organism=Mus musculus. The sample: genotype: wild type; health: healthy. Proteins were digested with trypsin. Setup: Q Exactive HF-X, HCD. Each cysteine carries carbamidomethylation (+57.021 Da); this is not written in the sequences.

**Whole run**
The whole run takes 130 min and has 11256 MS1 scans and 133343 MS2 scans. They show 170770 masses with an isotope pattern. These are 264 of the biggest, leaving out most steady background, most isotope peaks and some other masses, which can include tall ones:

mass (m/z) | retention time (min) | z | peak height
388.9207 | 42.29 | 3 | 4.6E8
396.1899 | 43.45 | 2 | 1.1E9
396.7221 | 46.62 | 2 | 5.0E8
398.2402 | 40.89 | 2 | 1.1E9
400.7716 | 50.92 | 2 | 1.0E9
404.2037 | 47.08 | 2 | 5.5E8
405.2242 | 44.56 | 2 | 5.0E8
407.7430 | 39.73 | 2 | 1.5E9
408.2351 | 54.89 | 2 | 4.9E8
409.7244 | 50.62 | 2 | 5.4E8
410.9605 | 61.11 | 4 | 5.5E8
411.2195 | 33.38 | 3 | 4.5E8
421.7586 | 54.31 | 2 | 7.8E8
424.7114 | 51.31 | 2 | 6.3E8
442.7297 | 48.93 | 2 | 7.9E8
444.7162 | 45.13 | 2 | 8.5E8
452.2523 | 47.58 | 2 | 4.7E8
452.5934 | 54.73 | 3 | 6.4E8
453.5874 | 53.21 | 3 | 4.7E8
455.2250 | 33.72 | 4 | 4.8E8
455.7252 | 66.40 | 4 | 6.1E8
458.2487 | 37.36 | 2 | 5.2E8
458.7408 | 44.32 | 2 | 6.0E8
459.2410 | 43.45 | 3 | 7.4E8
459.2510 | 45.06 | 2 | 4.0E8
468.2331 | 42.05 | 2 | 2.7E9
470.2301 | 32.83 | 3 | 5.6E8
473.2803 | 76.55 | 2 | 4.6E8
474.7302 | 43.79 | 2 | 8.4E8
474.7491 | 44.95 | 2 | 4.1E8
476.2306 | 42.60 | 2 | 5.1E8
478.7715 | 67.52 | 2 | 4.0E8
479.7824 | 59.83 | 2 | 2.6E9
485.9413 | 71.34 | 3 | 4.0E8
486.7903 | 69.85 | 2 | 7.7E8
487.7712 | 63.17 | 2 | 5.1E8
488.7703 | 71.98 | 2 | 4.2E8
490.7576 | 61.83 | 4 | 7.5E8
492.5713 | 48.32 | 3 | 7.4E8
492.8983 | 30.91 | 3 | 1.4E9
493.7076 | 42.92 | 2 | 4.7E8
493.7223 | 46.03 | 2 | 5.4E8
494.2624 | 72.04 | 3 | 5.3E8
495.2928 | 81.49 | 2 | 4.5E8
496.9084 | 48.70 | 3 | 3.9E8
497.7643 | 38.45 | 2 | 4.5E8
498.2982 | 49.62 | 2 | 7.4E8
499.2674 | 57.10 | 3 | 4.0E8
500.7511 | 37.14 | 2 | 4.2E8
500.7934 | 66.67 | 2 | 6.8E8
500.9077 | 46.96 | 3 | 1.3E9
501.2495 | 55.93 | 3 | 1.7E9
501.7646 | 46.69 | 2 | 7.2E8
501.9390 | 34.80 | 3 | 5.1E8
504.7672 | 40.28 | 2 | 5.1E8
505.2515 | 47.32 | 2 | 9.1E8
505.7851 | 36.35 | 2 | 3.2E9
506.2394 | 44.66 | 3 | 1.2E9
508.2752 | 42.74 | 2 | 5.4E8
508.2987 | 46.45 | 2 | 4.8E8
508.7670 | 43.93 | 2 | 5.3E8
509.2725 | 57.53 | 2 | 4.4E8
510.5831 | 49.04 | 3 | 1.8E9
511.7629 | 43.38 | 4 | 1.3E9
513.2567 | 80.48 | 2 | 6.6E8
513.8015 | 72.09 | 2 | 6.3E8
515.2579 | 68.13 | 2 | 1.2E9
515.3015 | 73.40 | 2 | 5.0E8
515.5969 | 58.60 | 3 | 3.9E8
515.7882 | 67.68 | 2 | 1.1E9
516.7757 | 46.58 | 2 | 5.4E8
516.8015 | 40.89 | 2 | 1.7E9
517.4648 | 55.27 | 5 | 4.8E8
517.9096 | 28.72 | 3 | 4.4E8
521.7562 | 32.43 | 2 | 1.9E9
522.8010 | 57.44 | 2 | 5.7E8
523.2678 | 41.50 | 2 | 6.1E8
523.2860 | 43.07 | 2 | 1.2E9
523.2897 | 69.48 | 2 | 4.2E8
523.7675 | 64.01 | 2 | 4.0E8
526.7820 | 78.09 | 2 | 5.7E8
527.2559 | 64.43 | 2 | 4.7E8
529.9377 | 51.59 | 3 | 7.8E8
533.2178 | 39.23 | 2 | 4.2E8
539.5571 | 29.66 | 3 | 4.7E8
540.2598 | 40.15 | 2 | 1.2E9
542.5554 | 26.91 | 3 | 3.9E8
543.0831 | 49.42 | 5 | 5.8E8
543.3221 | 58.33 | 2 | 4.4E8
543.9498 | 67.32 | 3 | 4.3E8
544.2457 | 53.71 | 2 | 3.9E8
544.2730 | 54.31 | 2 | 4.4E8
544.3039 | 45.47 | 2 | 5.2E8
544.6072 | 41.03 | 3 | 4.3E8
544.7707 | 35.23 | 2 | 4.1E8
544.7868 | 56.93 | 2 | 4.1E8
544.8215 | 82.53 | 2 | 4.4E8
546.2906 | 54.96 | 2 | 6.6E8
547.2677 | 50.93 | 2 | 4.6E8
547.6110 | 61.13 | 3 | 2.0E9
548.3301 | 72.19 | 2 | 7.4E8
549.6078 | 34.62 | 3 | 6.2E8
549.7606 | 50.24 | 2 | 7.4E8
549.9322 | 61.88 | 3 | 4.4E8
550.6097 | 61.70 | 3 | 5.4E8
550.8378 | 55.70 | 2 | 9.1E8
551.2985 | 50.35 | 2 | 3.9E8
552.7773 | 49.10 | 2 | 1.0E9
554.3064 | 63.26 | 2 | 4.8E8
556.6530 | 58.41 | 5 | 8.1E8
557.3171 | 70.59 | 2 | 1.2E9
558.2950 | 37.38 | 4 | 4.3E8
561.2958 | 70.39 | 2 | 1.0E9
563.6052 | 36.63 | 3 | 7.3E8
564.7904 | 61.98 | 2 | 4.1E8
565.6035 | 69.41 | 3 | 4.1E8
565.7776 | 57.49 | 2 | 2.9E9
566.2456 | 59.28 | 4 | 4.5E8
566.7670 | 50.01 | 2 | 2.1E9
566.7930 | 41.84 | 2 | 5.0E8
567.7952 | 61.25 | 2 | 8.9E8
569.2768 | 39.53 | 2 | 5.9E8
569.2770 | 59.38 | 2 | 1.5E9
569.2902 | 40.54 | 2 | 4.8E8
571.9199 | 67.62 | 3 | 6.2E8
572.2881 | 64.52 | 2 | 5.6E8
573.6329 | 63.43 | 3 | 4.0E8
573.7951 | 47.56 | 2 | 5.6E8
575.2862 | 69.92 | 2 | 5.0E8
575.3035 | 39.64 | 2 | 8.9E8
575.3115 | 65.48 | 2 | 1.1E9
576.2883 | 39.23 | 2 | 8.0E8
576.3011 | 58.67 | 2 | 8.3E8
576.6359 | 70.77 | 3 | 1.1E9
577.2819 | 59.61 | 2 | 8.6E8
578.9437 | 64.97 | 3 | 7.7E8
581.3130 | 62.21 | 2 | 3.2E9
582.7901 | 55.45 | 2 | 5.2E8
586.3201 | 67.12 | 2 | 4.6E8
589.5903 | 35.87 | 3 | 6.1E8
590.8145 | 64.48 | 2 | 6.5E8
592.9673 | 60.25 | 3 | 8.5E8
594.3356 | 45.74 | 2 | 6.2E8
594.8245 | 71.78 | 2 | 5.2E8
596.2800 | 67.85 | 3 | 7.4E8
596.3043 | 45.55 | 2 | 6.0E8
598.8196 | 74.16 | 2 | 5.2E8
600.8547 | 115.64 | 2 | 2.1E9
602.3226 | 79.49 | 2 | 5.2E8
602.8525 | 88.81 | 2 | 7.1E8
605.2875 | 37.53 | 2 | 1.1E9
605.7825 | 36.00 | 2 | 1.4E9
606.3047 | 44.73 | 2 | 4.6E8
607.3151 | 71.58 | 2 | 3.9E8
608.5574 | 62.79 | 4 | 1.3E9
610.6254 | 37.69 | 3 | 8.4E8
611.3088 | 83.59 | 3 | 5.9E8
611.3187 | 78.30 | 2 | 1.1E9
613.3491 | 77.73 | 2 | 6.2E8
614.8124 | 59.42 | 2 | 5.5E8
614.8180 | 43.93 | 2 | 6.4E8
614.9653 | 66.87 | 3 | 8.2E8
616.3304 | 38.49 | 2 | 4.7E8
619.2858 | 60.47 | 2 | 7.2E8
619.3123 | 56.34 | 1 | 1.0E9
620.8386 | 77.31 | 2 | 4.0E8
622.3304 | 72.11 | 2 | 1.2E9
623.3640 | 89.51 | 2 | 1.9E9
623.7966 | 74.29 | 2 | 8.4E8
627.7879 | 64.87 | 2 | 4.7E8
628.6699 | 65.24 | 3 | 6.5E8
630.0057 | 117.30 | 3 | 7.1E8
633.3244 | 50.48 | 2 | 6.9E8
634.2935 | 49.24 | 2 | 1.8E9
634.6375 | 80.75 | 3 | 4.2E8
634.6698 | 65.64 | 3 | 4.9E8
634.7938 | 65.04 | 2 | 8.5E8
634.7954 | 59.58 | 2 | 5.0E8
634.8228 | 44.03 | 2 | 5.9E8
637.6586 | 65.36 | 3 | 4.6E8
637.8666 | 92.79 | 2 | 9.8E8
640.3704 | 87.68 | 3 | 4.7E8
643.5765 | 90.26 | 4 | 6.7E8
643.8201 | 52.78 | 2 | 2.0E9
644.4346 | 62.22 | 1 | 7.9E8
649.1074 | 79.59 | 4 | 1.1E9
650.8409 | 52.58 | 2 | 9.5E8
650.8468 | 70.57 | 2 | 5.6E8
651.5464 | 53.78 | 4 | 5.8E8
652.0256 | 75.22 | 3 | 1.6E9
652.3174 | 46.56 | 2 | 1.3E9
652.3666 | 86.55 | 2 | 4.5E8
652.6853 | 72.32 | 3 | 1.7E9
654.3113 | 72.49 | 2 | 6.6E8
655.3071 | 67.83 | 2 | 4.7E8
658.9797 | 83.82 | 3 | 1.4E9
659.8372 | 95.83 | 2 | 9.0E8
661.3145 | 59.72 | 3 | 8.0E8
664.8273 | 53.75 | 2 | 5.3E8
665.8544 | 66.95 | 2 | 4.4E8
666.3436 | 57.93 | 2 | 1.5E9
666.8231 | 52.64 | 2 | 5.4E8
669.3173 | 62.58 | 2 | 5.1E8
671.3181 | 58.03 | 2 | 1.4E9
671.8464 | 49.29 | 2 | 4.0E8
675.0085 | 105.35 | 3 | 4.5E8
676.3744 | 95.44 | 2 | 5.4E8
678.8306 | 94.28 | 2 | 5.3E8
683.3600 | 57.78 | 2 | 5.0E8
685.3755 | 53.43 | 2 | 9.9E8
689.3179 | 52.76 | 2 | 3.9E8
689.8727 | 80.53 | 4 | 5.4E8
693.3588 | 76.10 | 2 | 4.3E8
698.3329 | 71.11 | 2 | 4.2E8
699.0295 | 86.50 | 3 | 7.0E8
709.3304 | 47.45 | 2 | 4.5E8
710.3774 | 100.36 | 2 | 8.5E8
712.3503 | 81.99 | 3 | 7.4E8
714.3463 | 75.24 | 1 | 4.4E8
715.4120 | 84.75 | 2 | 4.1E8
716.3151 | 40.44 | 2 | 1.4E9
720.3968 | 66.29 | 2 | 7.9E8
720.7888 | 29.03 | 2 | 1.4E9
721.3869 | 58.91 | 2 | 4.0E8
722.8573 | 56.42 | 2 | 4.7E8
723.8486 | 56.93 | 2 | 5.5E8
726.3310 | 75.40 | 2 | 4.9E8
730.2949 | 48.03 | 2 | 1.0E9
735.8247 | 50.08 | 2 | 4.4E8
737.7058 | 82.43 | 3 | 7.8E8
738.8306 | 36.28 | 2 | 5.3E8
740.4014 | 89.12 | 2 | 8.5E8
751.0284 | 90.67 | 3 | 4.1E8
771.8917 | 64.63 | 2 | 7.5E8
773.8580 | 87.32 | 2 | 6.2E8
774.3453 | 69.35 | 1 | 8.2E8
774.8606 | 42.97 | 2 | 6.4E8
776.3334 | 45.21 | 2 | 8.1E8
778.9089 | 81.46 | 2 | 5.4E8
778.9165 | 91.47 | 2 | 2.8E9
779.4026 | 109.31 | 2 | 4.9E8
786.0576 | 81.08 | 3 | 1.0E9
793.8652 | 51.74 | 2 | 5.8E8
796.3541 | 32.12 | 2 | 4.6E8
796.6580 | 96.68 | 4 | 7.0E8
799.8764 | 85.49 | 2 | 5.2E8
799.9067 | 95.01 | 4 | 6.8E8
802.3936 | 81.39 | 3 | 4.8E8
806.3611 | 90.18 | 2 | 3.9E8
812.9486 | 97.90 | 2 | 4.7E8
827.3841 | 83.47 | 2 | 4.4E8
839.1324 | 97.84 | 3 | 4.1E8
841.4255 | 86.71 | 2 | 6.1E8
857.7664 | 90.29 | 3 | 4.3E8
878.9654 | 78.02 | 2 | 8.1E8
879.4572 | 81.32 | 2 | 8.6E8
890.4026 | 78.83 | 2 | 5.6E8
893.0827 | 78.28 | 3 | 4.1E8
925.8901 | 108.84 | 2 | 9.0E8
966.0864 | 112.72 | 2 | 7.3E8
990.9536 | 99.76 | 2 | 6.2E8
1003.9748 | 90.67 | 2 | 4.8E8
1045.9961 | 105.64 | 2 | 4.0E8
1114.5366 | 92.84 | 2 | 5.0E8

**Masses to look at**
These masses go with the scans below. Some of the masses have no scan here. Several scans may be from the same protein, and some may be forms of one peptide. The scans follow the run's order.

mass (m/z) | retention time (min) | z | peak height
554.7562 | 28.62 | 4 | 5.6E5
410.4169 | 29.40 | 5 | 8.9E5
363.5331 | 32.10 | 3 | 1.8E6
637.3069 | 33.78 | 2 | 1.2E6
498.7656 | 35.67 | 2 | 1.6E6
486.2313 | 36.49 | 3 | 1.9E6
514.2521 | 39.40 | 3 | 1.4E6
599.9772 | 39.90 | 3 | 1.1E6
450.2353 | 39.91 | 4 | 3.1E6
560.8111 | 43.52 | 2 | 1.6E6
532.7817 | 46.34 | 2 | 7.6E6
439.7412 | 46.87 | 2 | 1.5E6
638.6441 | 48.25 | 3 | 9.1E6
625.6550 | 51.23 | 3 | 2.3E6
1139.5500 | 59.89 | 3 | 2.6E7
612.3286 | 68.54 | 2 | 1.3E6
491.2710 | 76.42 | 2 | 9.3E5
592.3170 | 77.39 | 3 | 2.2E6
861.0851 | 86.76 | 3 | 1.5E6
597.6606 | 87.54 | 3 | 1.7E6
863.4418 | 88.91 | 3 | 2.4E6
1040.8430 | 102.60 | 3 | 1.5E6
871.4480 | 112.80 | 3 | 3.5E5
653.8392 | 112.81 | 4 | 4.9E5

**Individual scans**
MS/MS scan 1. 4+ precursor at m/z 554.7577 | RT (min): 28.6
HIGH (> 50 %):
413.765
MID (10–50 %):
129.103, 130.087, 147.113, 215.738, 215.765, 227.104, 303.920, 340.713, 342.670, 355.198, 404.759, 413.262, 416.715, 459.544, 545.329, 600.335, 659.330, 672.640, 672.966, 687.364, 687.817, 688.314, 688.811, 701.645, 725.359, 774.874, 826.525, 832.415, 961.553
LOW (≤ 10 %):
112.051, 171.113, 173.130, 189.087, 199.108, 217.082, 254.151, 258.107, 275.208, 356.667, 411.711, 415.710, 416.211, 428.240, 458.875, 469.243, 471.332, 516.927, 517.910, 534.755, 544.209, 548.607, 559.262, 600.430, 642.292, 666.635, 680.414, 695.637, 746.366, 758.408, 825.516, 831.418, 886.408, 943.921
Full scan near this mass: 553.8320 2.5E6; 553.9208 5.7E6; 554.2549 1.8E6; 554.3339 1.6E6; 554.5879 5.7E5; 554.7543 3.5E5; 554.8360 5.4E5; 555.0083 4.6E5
What each peak is:
* 147.113 = y1 +K
* 428.240 = y8²⁺
* 886.408 = y16²⁺
* 943.921 = y17²⁺ +D
* 672.640 = y18³⁺ +E
* 701.645 = y19³⁺ +S
* 129.103 = y1-H2O
* 130.087 = y1-NH3
* 534.755 = y10-NH3²⁺
* 173.130 = a2
Proposed peptide: ISEDETERNGDDGTHDKGLK
Assignment confidence: 0.90

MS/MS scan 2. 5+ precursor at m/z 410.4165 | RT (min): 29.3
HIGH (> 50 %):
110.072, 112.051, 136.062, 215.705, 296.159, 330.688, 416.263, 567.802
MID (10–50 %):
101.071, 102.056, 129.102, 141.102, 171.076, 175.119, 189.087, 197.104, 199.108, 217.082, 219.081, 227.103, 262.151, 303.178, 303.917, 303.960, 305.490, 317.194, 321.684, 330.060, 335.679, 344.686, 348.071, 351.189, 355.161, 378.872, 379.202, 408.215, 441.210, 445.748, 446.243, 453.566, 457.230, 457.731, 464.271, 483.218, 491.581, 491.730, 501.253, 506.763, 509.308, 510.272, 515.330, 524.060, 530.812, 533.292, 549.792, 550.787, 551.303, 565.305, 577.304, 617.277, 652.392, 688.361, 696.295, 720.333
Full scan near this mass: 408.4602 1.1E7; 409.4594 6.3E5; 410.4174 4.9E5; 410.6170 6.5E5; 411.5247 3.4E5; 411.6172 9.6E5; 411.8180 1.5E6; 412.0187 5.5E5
What each peak is:
* 175.119 = y1 +R
* 303.178 = y2 +Q
* 416.263 = y3 +I
* 515.330 = y4 +V
* 652.392 = y5 +H
* 567.802 = y9²⁺
* 378.872 = y9³⁺
* 351.189 = b3 +GRH
* 464.271 = b4 +L
* 551.303 = b5 +S
* 688.361 = b6 +H
* 344.686 = b6²⁺
* 457.731 = b8²⁺ +PE
* 305.490 = b8³⁺
* 446.243 = y7-NH3²⁺
* 510.272 = y8-H2O²⁺
* 197.104 = b2-NH3
* 533.292 = b5-H2O
* 335.679 = b6-H2O²⁺
* 355.161 = internal-PEQ
* 483.218 = internal-PEQQ
* 101.071 = immonium Q
* 102.056 = immonium E
* 110.072 = immonium H
Proposed peptide: GRHLSHPEPEQQHVIQR
Assignment confidence: 0.99

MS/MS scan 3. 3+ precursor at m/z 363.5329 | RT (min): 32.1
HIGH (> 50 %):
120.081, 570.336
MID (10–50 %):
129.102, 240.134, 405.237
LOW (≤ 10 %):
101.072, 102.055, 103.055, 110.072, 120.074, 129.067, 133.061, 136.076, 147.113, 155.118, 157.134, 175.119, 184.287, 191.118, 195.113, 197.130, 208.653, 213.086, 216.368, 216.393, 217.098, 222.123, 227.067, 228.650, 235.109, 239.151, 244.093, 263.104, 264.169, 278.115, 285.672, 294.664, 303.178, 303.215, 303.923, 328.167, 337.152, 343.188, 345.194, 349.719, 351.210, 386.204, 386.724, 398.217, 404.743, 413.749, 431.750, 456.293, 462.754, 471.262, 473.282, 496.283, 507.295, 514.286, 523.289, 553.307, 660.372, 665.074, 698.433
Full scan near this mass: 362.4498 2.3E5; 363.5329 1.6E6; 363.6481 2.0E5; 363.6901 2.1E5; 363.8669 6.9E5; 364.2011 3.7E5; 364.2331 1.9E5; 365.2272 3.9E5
What each peak is:
* 175.119 = y1 +R
* 303.178 = y2 +Q
* 473.282 = y4 +GL
* 570.336 = y5 +P
* 285.672 = y5²⁺
* 698.433 = y6 +K
* 349.719 = y6²⁺
* 413.749 = y7²⁺ +Q
* 471.262 = y8²⁺ +D
* 263.104 = b2 +FD
* 553.307 = y5-NH3
* 405.237 = y7-NH3²⁺
* 462.754 = y8-NH3²⁺
* 328.167 = b6-H2O²⁺
* 235.109 = a2
* 244.093 = internal-DQ
* 101.072 = immonium Q
* 120.081 = immonium F
Proposed peptide: FDQKPGLQR
Assignment confidence: 0.99

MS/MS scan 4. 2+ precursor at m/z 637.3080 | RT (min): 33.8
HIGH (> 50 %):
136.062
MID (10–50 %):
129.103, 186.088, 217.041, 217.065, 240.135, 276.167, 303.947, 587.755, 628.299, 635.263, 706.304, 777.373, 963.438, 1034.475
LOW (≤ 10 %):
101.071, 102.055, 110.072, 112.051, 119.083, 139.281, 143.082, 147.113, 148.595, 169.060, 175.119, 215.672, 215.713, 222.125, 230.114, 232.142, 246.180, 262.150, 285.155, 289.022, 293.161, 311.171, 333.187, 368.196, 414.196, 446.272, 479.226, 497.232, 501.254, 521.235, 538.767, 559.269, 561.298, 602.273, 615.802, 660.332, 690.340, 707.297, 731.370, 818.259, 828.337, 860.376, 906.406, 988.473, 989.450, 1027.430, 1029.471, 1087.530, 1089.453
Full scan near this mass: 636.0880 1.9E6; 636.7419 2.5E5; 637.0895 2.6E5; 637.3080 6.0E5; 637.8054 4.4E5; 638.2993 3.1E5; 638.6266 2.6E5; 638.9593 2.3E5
What each peak is:
* 175.119 = y1 +R
* 262.150 = y2 +S
* 333.187 = y3 +A
* 446.272 = y4 +L
* 561.298 = y5 +D
* 690.340 = y6 +E
* 777.373 = y7 +S
* 963.438 = y9 +GE
* 1034.475 = y10 +A
* 240.135 = b2 +[Gln->pyro-Glu]-QK
* 311.171 = b3 +A
* 368.196 = b4 +G
* 497.232 = b5 +E
* 828.337 = b8 +SED
* 222.125 = b2-H2O
* 293.161 = b3-H2O
* 479.226 = b5-H2O
* 628.299 = precursor-H2O²⁺
* 101.071 = immonium Q
* 102.055 = immonium E
Proposed peptide: [Gln->pyro-Glu]-QKAGESEDLASR
Assignment confidence: 0.99

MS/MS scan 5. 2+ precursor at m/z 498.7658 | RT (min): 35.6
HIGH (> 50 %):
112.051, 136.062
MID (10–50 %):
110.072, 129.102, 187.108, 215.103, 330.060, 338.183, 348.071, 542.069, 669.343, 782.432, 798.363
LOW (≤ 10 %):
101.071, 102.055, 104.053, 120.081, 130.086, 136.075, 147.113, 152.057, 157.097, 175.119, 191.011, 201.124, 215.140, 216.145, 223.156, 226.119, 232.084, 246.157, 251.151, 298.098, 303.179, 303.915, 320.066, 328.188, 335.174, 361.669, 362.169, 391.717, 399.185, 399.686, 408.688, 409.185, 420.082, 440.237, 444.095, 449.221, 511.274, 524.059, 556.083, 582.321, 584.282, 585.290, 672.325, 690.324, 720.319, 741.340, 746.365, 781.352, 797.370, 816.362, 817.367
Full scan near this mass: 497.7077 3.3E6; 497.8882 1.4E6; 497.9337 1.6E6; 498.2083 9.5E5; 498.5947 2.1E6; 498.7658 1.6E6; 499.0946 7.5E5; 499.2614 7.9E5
What each peak is:
* 175.119 = y1 +R
* 303.179 = y2 +Q
* 440.237 = y3 +H
* 511.274 = y4 +A
* 669.343 = y6 +SA
* 335.174 = y6²⁺
* 782.432 = y7 +L
* 391.717 = y7²⁺
* 215.103 = b2 +DV
* 328.188 = b3 +L
* 187.108 = a2
* 101.071 = immonium Q
* 110.072 = immonium H
Proposed peptide: DVLSAAHQR
Assignment confidence: 0.99

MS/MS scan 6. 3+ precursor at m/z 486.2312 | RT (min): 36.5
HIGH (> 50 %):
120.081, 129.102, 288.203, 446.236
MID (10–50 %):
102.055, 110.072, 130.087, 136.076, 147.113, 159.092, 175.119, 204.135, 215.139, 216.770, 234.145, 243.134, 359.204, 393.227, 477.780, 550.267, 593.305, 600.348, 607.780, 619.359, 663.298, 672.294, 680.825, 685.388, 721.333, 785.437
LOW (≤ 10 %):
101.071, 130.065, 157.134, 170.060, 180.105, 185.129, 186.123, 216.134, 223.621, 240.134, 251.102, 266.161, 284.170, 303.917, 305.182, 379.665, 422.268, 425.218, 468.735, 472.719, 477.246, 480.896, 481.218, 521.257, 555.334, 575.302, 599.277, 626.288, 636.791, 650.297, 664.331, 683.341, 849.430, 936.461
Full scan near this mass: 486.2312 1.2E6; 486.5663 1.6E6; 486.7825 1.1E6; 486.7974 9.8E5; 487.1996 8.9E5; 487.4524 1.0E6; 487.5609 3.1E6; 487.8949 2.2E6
What each peak is:
* 147.113 = y1 +K
* 234.145 = y2 +S
* 305.182 = y3 +A
* 521.257 = y5 +SE
* 650.297 = y6 +E
* 721.333 = y7 +A
* 849.430 = y8 +K
* 425.218 = y8²⁺
* 936.461 = y9 +S
* 468.735 = y9²⁺
* 550.267 = y10²⁺ +Y
* 607.780 = y11²⁺ +D
* 672.294 = y12²⁺ +E
* 243.134 = b2 +LE
* 129.102 = y1-H2O
* 130.087 = y1-NH3
* 216.134 = y2-H2O
* 663.298 = y12-H2O²⁺
* 215.139 = a2
* 102.055 = immonium E
* 136.076 = immonium Y
Proposed peptide: LEDYSKAESEASK
Assignment confidence: 0.99

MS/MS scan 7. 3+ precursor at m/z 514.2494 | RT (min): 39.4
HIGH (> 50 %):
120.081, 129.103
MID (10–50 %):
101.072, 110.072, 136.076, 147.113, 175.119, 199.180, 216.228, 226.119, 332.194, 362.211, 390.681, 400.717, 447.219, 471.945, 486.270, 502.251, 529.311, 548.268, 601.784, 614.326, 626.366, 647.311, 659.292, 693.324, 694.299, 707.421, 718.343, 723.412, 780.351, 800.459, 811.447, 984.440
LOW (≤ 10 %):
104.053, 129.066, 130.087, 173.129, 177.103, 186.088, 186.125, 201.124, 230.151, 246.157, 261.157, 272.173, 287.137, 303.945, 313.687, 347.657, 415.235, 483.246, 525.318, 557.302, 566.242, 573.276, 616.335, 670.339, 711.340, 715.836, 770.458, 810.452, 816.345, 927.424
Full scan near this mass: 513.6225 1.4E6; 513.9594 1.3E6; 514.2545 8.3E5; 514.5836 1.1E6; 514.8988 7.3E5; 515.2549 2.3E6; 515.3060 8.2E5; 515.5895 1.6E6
What each peak is:
* 147.113 = y1 +K
* 261.157 = y2 +N
* 332.194 = y3 +A
* 447.219 = y4 +D
* 548.268 = y5 +T
* 711.340 = y6 +Y
* 780.351 = y7 +S[Dehydrated]
* 390.681 = y7²⁺
* 927.424 = y8 +F
* 984.440 = y9 +G
* 230.151 = b2 +KT
* 415.235 = b4 +GQ
* 486.270 = b5 +A
* 557.302 = b6 +A
* 614.326 = b7 +G
* 129.103 = y1-H2O
* 130.087 = y1-NH3
* 693.324 = y6-H2O
* 694.299 = y6-NH3
* 347.657 = y6-NH3²⁺
* 529.311 = a6
* 287.137 = internal-TGQ
* 101.072 = immonium Q
* 120.081 = immonium F
* 136.076 = immonium Y
Proposed peptide: KTGQAAGFS[Dehydrated]YTDANK
Assignment confidence: 0.80
Alternative assignments: KTGQAAGFSYT[Dehydrated]DANK (0.05)
These differ only in where the modification sits.

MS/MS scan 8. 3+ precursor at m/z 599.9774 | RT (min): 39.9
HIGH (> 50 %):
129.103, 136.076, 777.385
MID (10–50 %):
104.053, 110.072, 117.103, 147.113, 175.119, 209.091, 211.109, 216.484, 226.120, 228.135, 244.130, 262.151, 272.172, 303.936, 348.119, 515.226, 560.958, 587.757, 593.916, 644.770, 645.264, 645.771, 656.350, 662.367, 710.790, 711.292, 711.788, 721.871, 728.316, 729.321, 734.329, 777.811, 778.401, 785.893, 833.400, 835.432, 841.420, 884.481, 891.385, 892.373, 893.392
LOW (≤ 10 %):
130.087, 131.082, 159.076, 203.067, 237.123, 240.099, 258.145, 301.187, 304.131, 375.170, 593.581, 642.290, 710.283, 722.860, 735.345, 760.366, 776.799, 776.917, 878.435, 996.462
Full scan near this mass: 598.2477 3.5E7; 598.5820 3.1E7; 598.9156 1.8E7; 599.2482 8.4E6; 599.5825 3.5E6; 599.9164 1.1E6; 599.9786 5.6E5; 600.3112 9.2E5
What each peak is:
* 147.113 = y1 +K
* 884.481 = y7
* 656.350 = y11²⁺
* 721.871 = y12²⁺ +M
* 785.893 = y13²⁺ +Q
* 228.135 = b2 +VQ
* 129.103 = y1-H2O
* 130.087 = y1-NH3
* 258.145 = y2-H2O
* 777.385 = y13-NH3²⁺
* 841.420 = y14-NH3²⁺
* 211.109 = b2-NH3
* 104.053 = immonium M
* 110.072 = immonium H
Proposed peptide: VQQMAEQVHTLKEEK
Assignment confidence: 0.90

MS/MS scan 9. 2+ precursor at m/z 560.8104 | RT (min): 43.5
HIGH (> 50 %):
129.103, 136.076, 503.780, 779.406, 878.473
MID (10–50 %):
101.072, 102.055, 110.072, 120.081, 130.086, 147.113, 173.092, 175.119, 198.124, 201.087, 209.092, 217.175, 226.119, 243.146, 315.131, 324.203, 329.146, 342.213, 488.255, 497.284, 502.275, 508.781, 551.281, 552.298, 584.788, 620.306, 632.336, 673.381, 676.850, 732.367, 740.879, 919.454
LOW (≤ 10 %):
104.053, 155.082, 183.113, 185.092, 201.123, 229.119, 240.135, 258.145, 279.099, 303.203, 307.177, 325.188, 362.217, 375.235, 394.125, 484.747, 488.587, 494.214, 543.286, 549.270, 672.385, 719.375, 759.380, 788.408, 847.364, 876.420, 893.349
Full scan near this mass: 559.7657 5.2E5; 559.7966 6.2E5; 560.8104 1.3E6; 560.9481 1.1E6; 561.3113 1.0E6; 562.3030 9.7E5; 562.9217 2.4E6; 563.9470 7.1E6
What each peak is:
* 175.119 = y1 +R
* 375.235 = y3 +SL
* 632.336 = y5 +QE
* 779.406 = y6 +F
* 878.473 = y7 +V
* 243.146 = b2 +NK
* 342.213 = b3 +V
* 226.119 = b2-NH3
* 324.203 = b3-H2O
* 325.188 = b3-NH3
* 552.298 = precursor-NH3²⁺
* 101.072 = immonium Q
* 102.055 = immonium E
* 120.081 = immonium F
Proposed peptide: NKVFQESLR
Assignment confidence: 0.99

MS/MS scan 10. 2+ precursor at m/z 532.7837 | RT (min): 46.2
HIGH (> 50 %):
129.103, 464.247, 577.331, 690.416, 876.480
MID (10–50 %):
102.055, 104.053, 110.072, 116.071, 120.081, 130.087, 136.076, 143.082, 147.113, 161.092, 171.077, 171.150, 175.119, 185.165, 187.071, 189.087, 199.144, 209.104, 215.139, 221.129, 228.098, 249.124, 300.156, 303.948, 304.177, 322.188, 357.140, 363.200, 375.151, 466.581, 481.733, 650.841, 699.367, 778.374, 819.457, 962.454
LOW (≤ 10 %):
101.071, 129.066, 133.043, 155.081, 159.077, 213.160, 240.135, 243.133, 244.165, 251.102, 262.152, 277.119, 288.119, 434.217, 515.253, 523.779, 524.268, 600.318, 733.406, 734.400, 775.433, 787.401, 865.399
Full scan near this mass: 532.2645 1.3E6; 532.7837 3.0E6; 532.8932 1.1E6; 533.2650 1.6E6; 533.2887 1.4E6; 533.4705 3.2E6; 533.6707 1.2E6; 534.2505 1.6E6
What each peak is:
* 175.119 = y1 +R
* 262.152 = y2 +S
* 363.200 = y3 +T
* 464.247 = y4 +T
* 577.331 = y5 +L
* 690.416 = y6 +L
* 819.457 = y7 +E
* 876.480 = y8 +G
* 189.087 = b2 +ST
* 375.151 = b4 +GE
* 171.077 = b2-H2O
* 228.098 = b3-H2O
* 357.140 = b4-H2O
* 161.092 = a2
* 523.779 = precursor-H2O²⁺
* 524.268 = precursor-NH3²⁺
* 159.077 = internal-TG
* 187.071 = internal-GE
* 215.139 = internal-LT
* 243.133 = internal-EL
* 288.119 = internal-TGE
* 300.156 = internal-GEL
* 102.055 = immonium E
Proposed peptide: STGELLTTSR
Assignment confidence: 0.99

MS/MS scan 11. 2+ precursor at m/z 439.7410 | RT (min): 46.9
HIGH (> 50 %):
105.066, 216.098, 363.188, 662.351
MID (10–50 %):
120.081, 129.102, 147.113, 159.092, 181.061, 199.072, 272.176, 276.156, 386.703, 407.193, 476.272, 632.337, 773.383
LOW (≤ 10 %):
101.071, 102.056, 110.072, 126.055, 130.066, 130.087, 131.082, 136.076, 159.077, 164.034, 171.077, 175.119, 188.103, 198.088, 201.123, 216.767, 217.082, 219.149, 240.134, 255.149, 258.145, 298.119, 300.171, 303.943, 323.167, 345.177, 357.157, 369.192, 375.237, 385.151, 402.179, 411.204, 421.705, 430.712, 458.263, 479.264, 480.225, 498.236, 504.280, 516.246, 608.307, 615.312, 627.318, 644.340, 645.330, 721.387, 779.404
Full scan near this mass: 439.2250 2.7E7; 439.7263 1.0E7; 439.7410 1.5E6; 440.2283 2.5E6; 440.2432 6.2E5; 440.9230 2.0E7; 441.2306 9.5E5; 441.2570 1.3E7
What each peak is:
* 175.119 = y1 +R
* 375.237 = y3 +SL
* 504.280 = y4 +E
* 632.337 = y5 +Q
* 779.404 = y6 +F
* 615.312 = y5-NH3
* 219.149 = a2
* 101.071 = immonium Q
* 102.056 = immonium E
* 120.081 = immonium F
Proposed peptide: VFQESLR
Assignment confidence: 0.45
Alternative assignments: VFQESIR (0.45)
The I/L forms fit the peaks equally well.
Probably mixed in: SQWLSEK, charge 2, m/z 439.22; its peaks: y1 147.113, b2 216.098, y2 276.156, y3 363.188, b3 402.179, y4 476.272, y5 662.351

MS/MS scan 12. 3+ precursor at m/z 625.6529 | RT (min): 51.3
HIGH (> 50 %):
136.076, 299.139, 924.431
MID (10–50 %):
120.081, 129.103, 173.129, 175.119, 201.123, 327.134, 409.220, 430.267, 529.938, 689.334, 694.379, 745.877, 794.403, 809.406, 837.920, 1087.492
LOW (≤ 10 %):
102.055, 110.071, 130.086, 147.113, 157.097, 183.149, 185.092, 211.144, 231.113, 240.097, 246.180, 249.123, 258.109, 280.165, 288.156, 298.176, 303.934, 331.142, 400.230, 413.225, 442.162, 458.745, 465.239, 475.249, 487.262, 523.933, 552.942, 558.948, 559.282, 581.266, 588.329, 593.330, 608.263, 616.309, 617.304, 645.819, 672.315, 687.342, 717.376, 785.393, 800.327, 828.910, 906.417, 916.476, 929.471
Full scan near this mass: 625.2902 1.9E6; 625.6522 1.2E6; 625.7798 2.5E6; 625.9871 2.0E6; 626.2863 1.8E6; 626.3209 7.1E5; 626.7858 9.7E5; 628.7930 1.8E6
What each peak is:
* 175.119 = y1 +R
* 400.230 = y4 +PAG
* 487.262 = y5 +S
* 616.309 = y6 +E
* 687.342 = y7 +A
* 458.745 = y9²⁺ +TK
* 617.304 = y12²⁺ +TTD
* 645.819 = y13²⁺ +G
* 689.334 = y14²⁺ +S
* 745.877 = y15²⁺ +L
* 794.403 = y16²⁺ +P
* 529.938 = y16³⁺
* 837.920 = y17²⁺ +S
* 558.948 = y17³⁺
* 201.123 = b2 +SL
* 288.156 = b3 +S
* 785.393 = y16-H2O²⁺
* 828.910 = y17-H2O²⁺
* 173.129 = a2
* 280.165 = internal-LSP-H2O
* 298.176 = internal-LSP
* 102.055 = immonium E
* 559.282 = y17³⁺ 13C
Proposed peptide: SLSPLSGTTDTKAESPAGR
Assignment confidence: 0.99
Probably mixed in: YYDDTYPSVK, charge 2, m/z 625.78; its peaks: y1 147.113, y2 246.180, b2 327.134, y4 430.267, b3 442.162, y5 593.330, y6 694.379, y7 809.406, y8 924.431, y9 1087.492

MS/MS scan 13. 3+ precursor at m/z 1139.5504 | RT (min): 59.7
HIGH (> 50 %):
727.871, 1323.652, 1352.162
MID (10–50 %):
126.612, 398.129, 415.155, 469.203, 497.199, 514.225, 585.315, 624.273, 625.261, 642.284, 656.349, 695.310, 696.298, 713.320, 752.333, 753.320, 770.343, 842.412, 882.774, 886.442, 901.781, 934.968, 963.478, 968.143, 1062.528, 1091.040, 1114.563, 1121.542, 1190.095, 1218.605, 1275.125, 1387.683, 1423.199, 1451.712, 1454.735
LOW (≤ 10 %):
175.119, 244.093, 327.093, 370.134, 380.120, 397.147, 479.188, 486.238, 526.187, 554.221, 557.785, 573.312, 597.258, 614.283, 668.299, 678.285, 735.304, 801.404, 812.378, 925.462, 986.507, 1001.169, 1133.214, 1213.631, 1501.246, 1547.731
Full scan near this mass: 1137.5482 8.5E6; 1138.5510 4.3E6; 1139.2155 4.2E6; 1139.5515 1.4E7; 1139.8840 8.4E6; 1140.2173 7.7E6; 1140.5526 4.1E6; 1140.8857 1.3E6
What each peak is: no assignments
Proposed peptide: no reliable match

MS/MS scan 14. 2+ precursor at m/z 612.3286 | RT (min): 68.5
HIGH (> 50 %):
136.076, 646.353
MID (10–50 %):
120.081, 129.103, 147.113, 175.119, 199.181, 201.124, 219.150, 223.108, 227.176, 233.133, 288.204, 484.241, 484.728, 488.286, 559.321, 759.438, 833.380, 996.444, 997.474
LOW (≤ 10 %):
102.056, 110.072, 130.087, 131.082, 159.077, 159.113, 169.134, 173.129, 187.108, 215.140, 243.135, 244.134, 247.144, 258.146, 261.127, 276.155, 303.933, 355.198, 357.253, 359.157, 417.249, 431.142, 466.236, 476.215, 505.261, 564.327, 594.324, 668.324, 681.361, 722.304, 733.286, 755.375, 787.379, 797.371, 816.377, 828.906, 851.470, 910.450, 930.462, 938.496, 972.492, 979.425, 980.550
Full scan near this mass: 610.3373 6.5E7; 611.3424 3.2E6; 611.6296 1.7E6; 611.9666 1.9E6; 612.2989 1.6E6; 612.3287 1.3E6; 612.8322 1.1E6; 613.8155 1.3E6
What each peak is:
* 147.113 = y1 +K
* 505.261 = y5
* 668.324 = y6 +Y
* 797.371 = y7 +E
* 910.450 = y8 +L
* 997.474 = y9 +S
* 227.176 = b2 +LI
* 129.103 = y1-H2O
* 130.087 = y1-NH3
* 201.124 = y2-NH3
* 199.181 = a2
* 359.157 = internal-GTEA
* 102.056 = immonium E
* 136.076 = immonium Y
Proposed peptide: LISLEYGTEAK
Assignment confidence: 0.98

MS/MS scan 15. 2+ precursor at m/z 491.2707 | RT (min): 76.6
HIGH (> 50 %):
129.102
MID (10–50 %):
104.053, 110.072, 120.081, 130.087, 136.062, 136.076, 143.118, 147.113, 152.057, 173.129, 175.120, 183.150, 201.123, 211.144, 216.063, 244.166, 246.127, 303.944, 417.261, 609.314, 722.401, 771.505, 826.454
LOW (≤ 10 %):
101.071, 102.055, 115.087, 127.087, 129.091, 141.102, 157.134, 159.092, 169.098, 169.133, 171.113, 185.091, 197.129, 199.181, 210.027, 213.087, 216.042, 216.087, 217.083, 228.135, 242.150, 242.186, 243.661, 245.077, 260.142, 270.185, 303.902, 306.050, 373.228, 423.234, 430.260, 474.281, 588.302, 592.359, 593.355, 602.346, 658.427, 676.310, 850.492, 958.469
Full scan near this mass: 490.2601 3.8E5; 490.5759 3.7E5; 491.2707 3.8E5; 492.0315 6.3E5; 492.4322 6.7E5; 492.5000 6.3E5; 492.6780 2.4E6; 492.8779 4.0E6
What each peak is:
* 175.120 = y1 +R
* 423.234 = y3 +FT
* 609.314 = y4 +W
* 722.401 = y5 +L
* 850.492 = y6 +K
* 260.142 = b2 +MK
* 373.228 = b3 +L
* 104.053 = immonium M
* 120.081 = immonium F
* 159.092 = immonium W
Proposed peptide: MKLWFTR
Assignment confidence: 0.98

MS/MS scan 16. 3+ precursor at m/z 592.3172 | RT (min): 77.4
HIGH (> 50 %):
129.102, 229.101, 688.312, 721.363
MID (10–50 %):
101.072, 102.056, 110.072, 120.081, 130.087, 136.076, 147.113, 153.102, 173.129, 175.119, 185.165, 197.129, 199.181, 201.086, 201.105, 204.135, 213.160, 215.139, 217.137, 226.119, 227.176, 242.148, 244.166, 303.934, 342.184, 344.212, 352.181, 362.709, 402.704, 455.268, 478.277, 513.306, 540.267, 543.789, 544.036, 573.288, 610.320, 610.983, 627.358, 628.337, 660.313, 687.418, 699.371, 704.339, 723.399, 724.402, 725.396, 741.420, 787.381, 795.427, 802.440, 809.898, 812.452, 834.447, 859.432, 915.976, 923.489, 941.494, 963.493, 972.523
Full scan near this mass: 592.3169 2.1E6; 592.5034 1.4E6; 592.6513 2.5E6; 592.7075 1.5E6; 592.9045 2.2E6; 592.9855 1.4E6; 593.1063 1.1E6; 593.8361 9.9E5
What each peak is:
* 175.119 = y1 +R
* 478.277 = y4 +GFV
* 721.363 = y6 +QN[Deamidated]
* 834.447 = y7 +L
* 963.493 = y8 +E
* 628.337 = b5
* 741.420 = b6 +L
* 812.452 = b7 +A
* 941.494 = b8 +E
* 704.339 = y6-NH3
* 610.320 = b5-H2O
* 723.399 = b6-H2O
* 795.427 = b7-NH3
* 923.489 = b8-H2O
* 102.056 = a1
* 215.139 = a2
* 101.072 = immonium Q
* 120.081 = immonium F
Proposed peptide: ELKEQLAELQN[Deamidated]GFVR
Assignment confidence: 0.98

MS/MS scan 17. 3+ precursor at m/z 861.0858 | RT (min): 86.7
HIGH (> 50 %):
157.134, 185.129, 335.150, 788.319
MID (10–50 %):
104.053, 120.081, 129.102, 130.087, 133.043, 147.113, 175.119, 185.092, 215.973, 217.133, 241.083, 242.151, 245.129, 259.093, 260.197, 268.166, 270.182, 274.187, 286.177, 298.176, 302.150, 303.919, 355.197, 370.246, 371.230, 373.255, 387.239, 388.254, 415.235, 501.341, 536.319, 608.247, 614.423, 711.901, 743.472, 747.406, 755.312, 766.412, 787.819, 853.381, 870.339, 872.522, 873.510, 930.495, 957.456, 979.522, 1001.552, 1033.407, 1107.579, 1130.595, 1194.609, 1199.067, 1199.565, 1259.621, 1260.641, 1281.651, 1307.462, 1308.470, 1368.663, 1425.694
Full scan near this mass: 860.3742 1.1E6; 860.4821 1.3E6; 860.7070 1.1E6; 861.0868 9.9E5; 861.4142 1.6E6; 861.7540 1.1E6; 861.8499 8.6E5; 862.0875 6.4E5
What each peak is:
* 147.113 = y1 +K
* 260.197 = y2 +L
* 388.254 = y3 +Q
* 501.341 = y4 +L
* 614.423 = y5 +L
* 743.472 = y6 +E
* 872.522 = y7 +E
* 1001.552 = y8 +E
* 1130.595 = y9 +E
* 1199.067 = y20²⁺
* 185.129 = b2 +AI
* 286.177 = b3 +T
* 930.495 = b9
* 129.102 = y1-H2O
* 130.087 = y1-NH3
* 370.246 = y3-H2O
* 371.230 = y3-NH3
* 268.166 = b3-H2O
* 355.197 = b4-H2O
* 157.134 = a2
* 104.053 = immonium M
* 133.043 = immonium C(cam)
* 1199.565 = y20²⁺ 13C
Proposed peptide: AITSNTKVDMTCEEEEELLQLK
Assignment confidence: 0.99
Probably mixed in: FPGLCDYNFASDCR, charge 2, m/z 861.36; its peaks: y1 175.119, b2 245.129, b3 302.150, y2 335.150, b4 415.235, y5 608.247, y6 755.312

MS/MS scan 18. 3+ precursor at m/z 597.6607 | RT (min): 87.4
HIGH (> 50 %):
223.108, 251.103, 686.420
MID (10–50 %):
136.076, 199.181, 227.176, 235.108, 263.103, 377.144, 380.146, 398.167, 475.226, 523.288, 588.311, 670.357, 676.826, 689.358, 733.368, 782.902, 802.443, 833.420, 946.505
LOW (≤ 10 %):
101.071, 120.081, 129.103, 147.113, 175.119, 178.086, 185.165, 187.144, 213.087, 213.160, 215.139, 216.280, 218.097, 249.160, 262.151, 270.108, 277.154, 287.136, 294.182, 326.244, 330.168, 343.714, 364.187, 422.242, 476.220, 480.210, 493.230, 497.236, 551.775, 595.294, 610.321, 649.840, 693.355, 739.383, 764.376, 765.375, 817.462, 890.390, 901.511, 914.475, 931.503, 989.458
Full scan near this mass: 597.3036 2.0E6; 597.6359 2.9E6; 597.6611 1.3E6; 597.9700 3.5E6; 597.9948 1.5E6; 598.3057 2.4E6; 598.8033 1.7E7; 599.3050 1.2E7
What each peak is:
* 175.119 = y1 +R
* 551.775 = y9²⁺
* 595.294 = y10²⁺ +S
* 676.826 = y11²⁺ +Y
* 733.368 = y12²⁺ +L
* 782.902 = y13²⁺ +V
* 227.176 = b2 +LL
* 326.244 = b3 +V
* 199.181 = a2
* 364.187 = internal-LYS
* 136.076 = immonium Y
Proposed peptide: LLVLYSGEDDELLRR
Assignment confidence: 0.99

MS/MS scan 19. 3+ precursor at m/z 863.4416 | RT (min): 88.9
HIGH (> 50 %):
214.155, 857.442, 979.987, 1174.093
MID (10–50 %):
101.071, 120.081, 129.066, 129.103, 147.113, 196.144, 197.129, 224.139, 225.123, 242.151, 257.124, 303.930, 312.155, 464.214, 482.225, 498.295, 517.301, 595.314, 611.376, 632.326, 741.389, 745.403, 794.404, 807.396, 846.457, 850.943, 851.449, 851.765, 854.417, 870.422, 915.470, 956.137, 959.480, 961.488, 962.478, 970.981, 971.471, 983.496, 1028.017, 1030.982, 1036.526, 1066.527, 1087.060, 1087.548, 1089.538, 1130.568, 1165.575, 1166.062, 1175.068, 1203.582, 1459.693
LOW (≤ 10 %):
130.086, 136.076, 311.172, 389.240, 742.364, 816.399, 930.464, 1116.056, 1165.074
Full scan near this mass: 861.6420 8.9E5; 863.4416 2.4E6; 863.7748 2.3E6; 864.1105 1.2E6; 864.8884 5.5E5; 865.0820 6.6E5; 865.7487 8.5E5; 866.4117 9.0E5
What each peak is:
* 147.113 = y1 +K
* 389.240 = y3 +LE
* 517.301 = y4 +Q
* 632.326 = y5 +D
* 745.403 = y6 +L
* 846.457 = y7 +T
* 961.488 = y8 +D
* 1089.538 = y9 +Q
* 1203.582 = y10 +N
* 1459.693 = y12 +QQ
* 794.404 = y13²⁺ +K
* 850.943 = y14²⁺ +L
* 915.470 = y15²⁺ +E
* 979.987 = y16²⁺ +E
* 1087.060 = y18²⁺ +TI
* 1130.568 = y19²⁺ +S
* 1174.093 = y20²⁺ +S
* 242.151 = b2 +QL
* 1036.526 = b18²⁺
* 129.103 = y1-H2O
* 130.086 = y1-NH3
* 970.981 = y16-H2O²⁺
* 971.471 = y16-NH3²⁺
* 1165.074 = y20-H2O²⁺
* 1165.575 = y20-NH3²⁺
* 224.139 = b2-H2O
* 225.123 = b2-NH3
* 311.172 = b3-H2O
* 312.155 = b3-NH3
* 741.389 = b7-H2O
* 742.364 = b7-NH3
* 870.422 = b8-H2O
* 983.496 = b9-H2O
* 1028.017 = b18-NH3²⁺
* 101.071 = a1
* 214.155 = a2
* 857.442 = precursor-H2O³⁺
* 257.124 = internal-QQ
* 851.449 = y14²⁺ 13C
Proposed peptide: QLSSTIEELKQQNQDTLDQLEK
Assignment confidence: 0.99

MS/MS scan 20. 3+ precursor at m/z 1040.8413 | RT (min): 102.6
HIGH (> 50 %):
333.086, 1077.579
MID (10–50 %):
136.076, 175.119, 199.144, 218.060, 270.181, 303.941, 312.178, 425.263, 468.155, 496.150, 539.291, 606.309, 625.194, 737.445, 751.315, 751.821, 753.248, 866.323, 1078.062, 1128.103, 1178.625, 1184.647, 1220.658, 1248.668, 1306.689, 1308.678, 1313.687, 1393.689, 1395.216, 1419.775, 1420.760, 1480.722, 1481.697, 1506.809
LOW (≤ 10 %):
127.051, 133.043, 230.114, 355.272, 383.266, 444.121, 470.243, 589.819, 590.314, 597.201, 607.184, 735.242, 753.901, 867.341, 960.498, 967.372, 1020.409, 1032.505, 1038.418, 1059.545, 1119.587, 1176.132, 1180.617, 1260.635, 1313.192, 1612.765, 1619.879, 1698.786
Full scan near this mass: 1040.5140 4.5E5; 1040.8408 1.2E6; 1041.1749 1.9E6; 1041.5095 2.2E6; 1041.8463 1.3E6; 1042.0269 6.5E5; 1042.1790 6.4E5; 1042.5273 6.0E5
What each peak is:
* 175.119 = y1 +R
* 312.178 = y2 +H
* 425.263 = y3 +L
* 737.445 = y6 +QAI
* 1077.579 = y9 +PQD
* 539.291 = y9²⁺
* 1178.625 = y10 +T
* 589.819 = y10²⁺
* 1306.689 = y12 +GA
* 1419.775 = y13 +L
* 1506.809 = y14 +S
* 753.901 = y14²⁺
* 1619.879 = y15 +L
* 1128.103 = y21²⁺
* 1184.647 = y22²⁺ +L
* 1248.668 = y24²⁺ +GA
* 1313.192 = y25²⁺ +E
* 1480.722 = y28²⁺ +GDY
* 218.060 = b2 +CG
* 333.086 = b3 +D
* 496.150 = b4 +Y
* 625.194 = b5 +E
* 753.248 = b7 +GA
* 866.323 = b8 +L
* 967.372 = b9 +T
* 1038.418 = b10 +A
* 1119.587 = y21-NH3²⁺
* 1176.132 = y22-NH3²⁺
* 607.184 = b5-H2O
* 735.242 = b7-H2O
* 1020.409 = b10-H2O
* 133.043 = a1
* 468.155 = a4
* 597.201 = a5
* 230.114 = internal-TQ
* 136.076 = immonium Y
* 1313.687 = y25²⁺ 13C
Proposed peptide: CGDYEGALTAYTQALSLGATPQDQAILHR
Assignment confidence: 0.99
Probably mixed in: VVALSMSPVDDTFISGSLDK, charge 2, m/z 1041.03; its peaks: b2 199.144, b3 270.181, b4 383.266, y6 606.309, y13 1393.689, y16 1698.786

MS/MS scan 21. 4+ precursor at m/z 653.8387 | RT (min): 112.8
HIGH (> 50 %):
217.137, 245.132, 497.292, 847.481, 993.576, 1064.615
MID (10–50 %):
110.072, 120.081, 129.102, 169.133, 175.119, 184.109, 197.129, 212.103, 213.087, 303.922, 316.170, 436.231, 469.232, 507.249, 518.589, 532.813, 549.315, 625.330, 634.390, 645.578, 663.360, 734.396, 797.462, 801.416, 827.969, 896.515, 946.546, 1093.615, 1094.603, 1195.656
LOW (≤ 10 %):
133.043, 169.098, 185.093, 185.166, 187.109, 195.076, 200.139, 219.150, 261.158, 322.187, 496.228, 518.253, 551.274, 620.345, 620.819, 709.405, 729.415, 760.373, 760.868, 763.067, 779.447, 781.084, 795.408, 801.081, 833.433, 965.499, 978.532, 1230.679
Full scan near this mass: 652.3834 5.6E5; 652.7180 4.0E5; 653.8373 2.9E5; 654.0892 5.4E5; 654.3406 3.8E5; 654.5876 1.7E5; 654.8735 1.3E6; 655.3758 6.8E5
What each peak is:
* 175.119 = y1 +R
* 322.187 = y2 +F
* 436.231 = y3 +N
* 549.315 = y4 +I
* 663.360 = y5 +N
* 734.396 = y6 +A
* 847.481 = y7 +L
* 946.546 = y8 +V
* 1093.615 = y9 +F
* 1230.679 = y10 +H
* 779.447 = y13²⁺ +TII
* 827.969 = y14²⁺ +P
* 965.499 = y16²⁺ +DC
* 801.081 = y20³⁺
* 833.433 = y21³⁺ +P
* 625.330 = y21⁴⁺
* 212.103 = b2 +NP
* 760.373 = b13²⁺
* 507.249 = b13³⁺
* 195.076 = b2-NH3
* 184.109 = a2
* 709.405 = internal-PTIIHF
* 110.072 = immonium H
* 120.081 = immonium F
* 133.043 = immonium C(cam)
* 760.868 = b13²⁺ 13C
* 801.416 = y20³⁺ 13C
Proposed peptide: NPDVEKDCPTIIHFVLANINFR
Assignment confidence: 0.99

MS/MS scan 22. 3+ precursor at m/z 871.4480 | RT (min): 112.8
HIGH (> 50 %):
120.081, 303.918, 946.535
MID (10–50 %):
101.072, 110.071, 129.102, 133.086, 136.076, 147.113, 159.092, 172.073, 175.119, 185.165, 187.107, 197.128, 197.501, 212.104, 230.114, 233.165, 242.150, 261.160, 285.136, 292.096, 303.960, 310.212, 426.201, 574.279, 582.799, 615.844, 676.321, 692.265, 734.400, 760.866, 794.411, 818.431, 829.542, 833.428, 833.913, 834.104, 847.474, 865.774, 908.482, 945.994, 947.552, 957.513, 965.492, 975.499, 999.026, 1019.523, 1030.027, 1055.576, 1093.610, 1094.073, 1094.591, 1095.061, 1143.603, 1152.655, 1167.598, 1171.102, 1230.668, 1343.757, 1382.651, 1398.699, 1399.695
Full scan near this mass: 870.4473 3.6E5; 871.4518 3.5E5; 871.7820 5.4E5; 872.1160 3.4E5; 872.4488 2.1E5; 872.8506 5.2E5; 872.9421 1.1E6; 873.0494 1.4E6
Same neutral mass as scan 21, in a different charge state and at about the same time. The peaks in common include scan 21's y1, y6, y7, y8, y9, y10, y16²⁺ and y21³⁺.
What each peak is:
* 175.119 = y1 +R
* 734.400 = y6
* 847.474 = y7 +L
* 946.535 = y8 +V
* 1093.610 = y9 +F
* 1230.668 = y10 +H
* 615.844 = y10²⁺
* 1343.757 = y11 +I
* 965.492 = y16²⁺
* 1094.073 = y18²⁺ +EK
* 1143.603 = y19²⁺ +V
* 833.428 = y21³⁺ +PD
* 212.104 = b2 +NP
* 426.201 = b4 +DV
* 1382.651 = b12
* 833.913 = b14²⁺ +HF
* 975.499 = b17²⁺ +VLA
* 865.774 = precursor-NH3³⁺
* 110.071 = immonium H
* 120.081 = immonium F
Proposed peptide: NPDVEKDCPTIIHFVLANINFR
Assignment confidence: 0.99

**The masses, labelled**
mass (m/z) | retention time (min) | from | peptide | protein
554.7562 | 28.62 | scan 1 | ISEDETERNGDDGTHDKGLK | Acin1
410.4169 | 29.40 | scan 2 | GRHLSHPEPEQQHVIQR | Acin1
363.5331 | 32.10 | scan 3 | FDQKPGLQR | Cgnl1
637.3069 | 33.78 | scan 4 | [Gln->pyro-Glu]-QKAGESEDLASR | Golga2
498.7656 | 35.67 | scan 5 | DVLSAAHQR | Rhpn2
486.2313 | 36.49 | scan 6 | LEDYSKAESEASK | Unc45a
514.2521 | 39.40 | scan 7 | KTGQAAGFS[Dehydrated]YTDANK (site uncertain) | Cycs
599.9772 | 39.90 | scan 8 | VQQMAEQVHTLKEEK | Golga2
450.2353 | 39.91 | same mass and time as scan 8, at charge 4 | VQQMAEQVHTLKEEK | Golga2
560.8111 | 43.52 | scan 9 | NKVFQESLR | Unc45a
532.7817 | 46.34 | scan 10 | STGELLTTSR | Ecsit
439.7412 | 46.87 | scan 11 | VFQESLR (I or L uncertain) | Unc45a (or a close relative)
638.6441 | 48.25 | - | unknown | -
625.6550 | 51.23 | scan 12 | SLSPLSGTTDTKAESPAGR | Acin1
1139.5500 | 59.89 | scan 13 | unknown | -
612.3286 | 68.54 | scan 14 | LISLEYGTEAK | Samd9l
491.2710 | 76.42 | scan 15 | MKLWFTR | Ecsit
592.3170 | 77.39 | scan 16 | ELKEQLAELQN[Deamidated]GFVR | Golga2
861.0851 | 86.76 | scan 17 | AITSNTKVDMTCEEEEELLQLK | Fkbp8
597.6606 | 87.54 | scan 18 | LLVLYSGEDDELLRR | Unc45a
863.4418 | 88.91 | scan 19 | QLSSTIEELKQQNQDTLDQLEK | Golga2
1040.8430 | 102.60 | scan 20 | CGDYEGALTAYTQALSLGATPQDQAILHR | Unc45a
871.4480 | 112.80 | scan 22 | NPDVEKDCPTIIHFVLANINFR | Pla2g4a
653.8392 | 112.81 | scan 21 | NPDVEKDCPTIIHFVLANINFR | Pla2g4a

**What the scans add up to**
- Scans 1, 2 and 12: 3 peptides of Apoptotic chromatin condensation inducer in the nucleus (Acin1, Q9JIX8). These scans cover residues 477-495, 706-722 and 897-916 of its 1338 residues.
- Scans 4, 8, 16 and 19: 4 peptides of Golgin subfamily A member 2 (Golga2, Q921M4). These scans cover residues 175-196, 246-257, 411-425 and 544-558 of its 999 residues.
- Scans 6, 9, 11, 18 and 20: 5 peptides of Protein unc-45 homolog A (Unc45a, Q99KD5). These scans cover residues 34-62, 71-83, 125-133 and 822-836 of its 944 residues. 1 of the peptides could also come from a close relative.
- Scans 10 and 15: 2 peptides of Evolutionarily conserved signaling intermediate in Toll pathway, mitochondrial (Ecsit, Q9QZH6). These scans cover residues 200-206 and 396-405 of its 435 residues.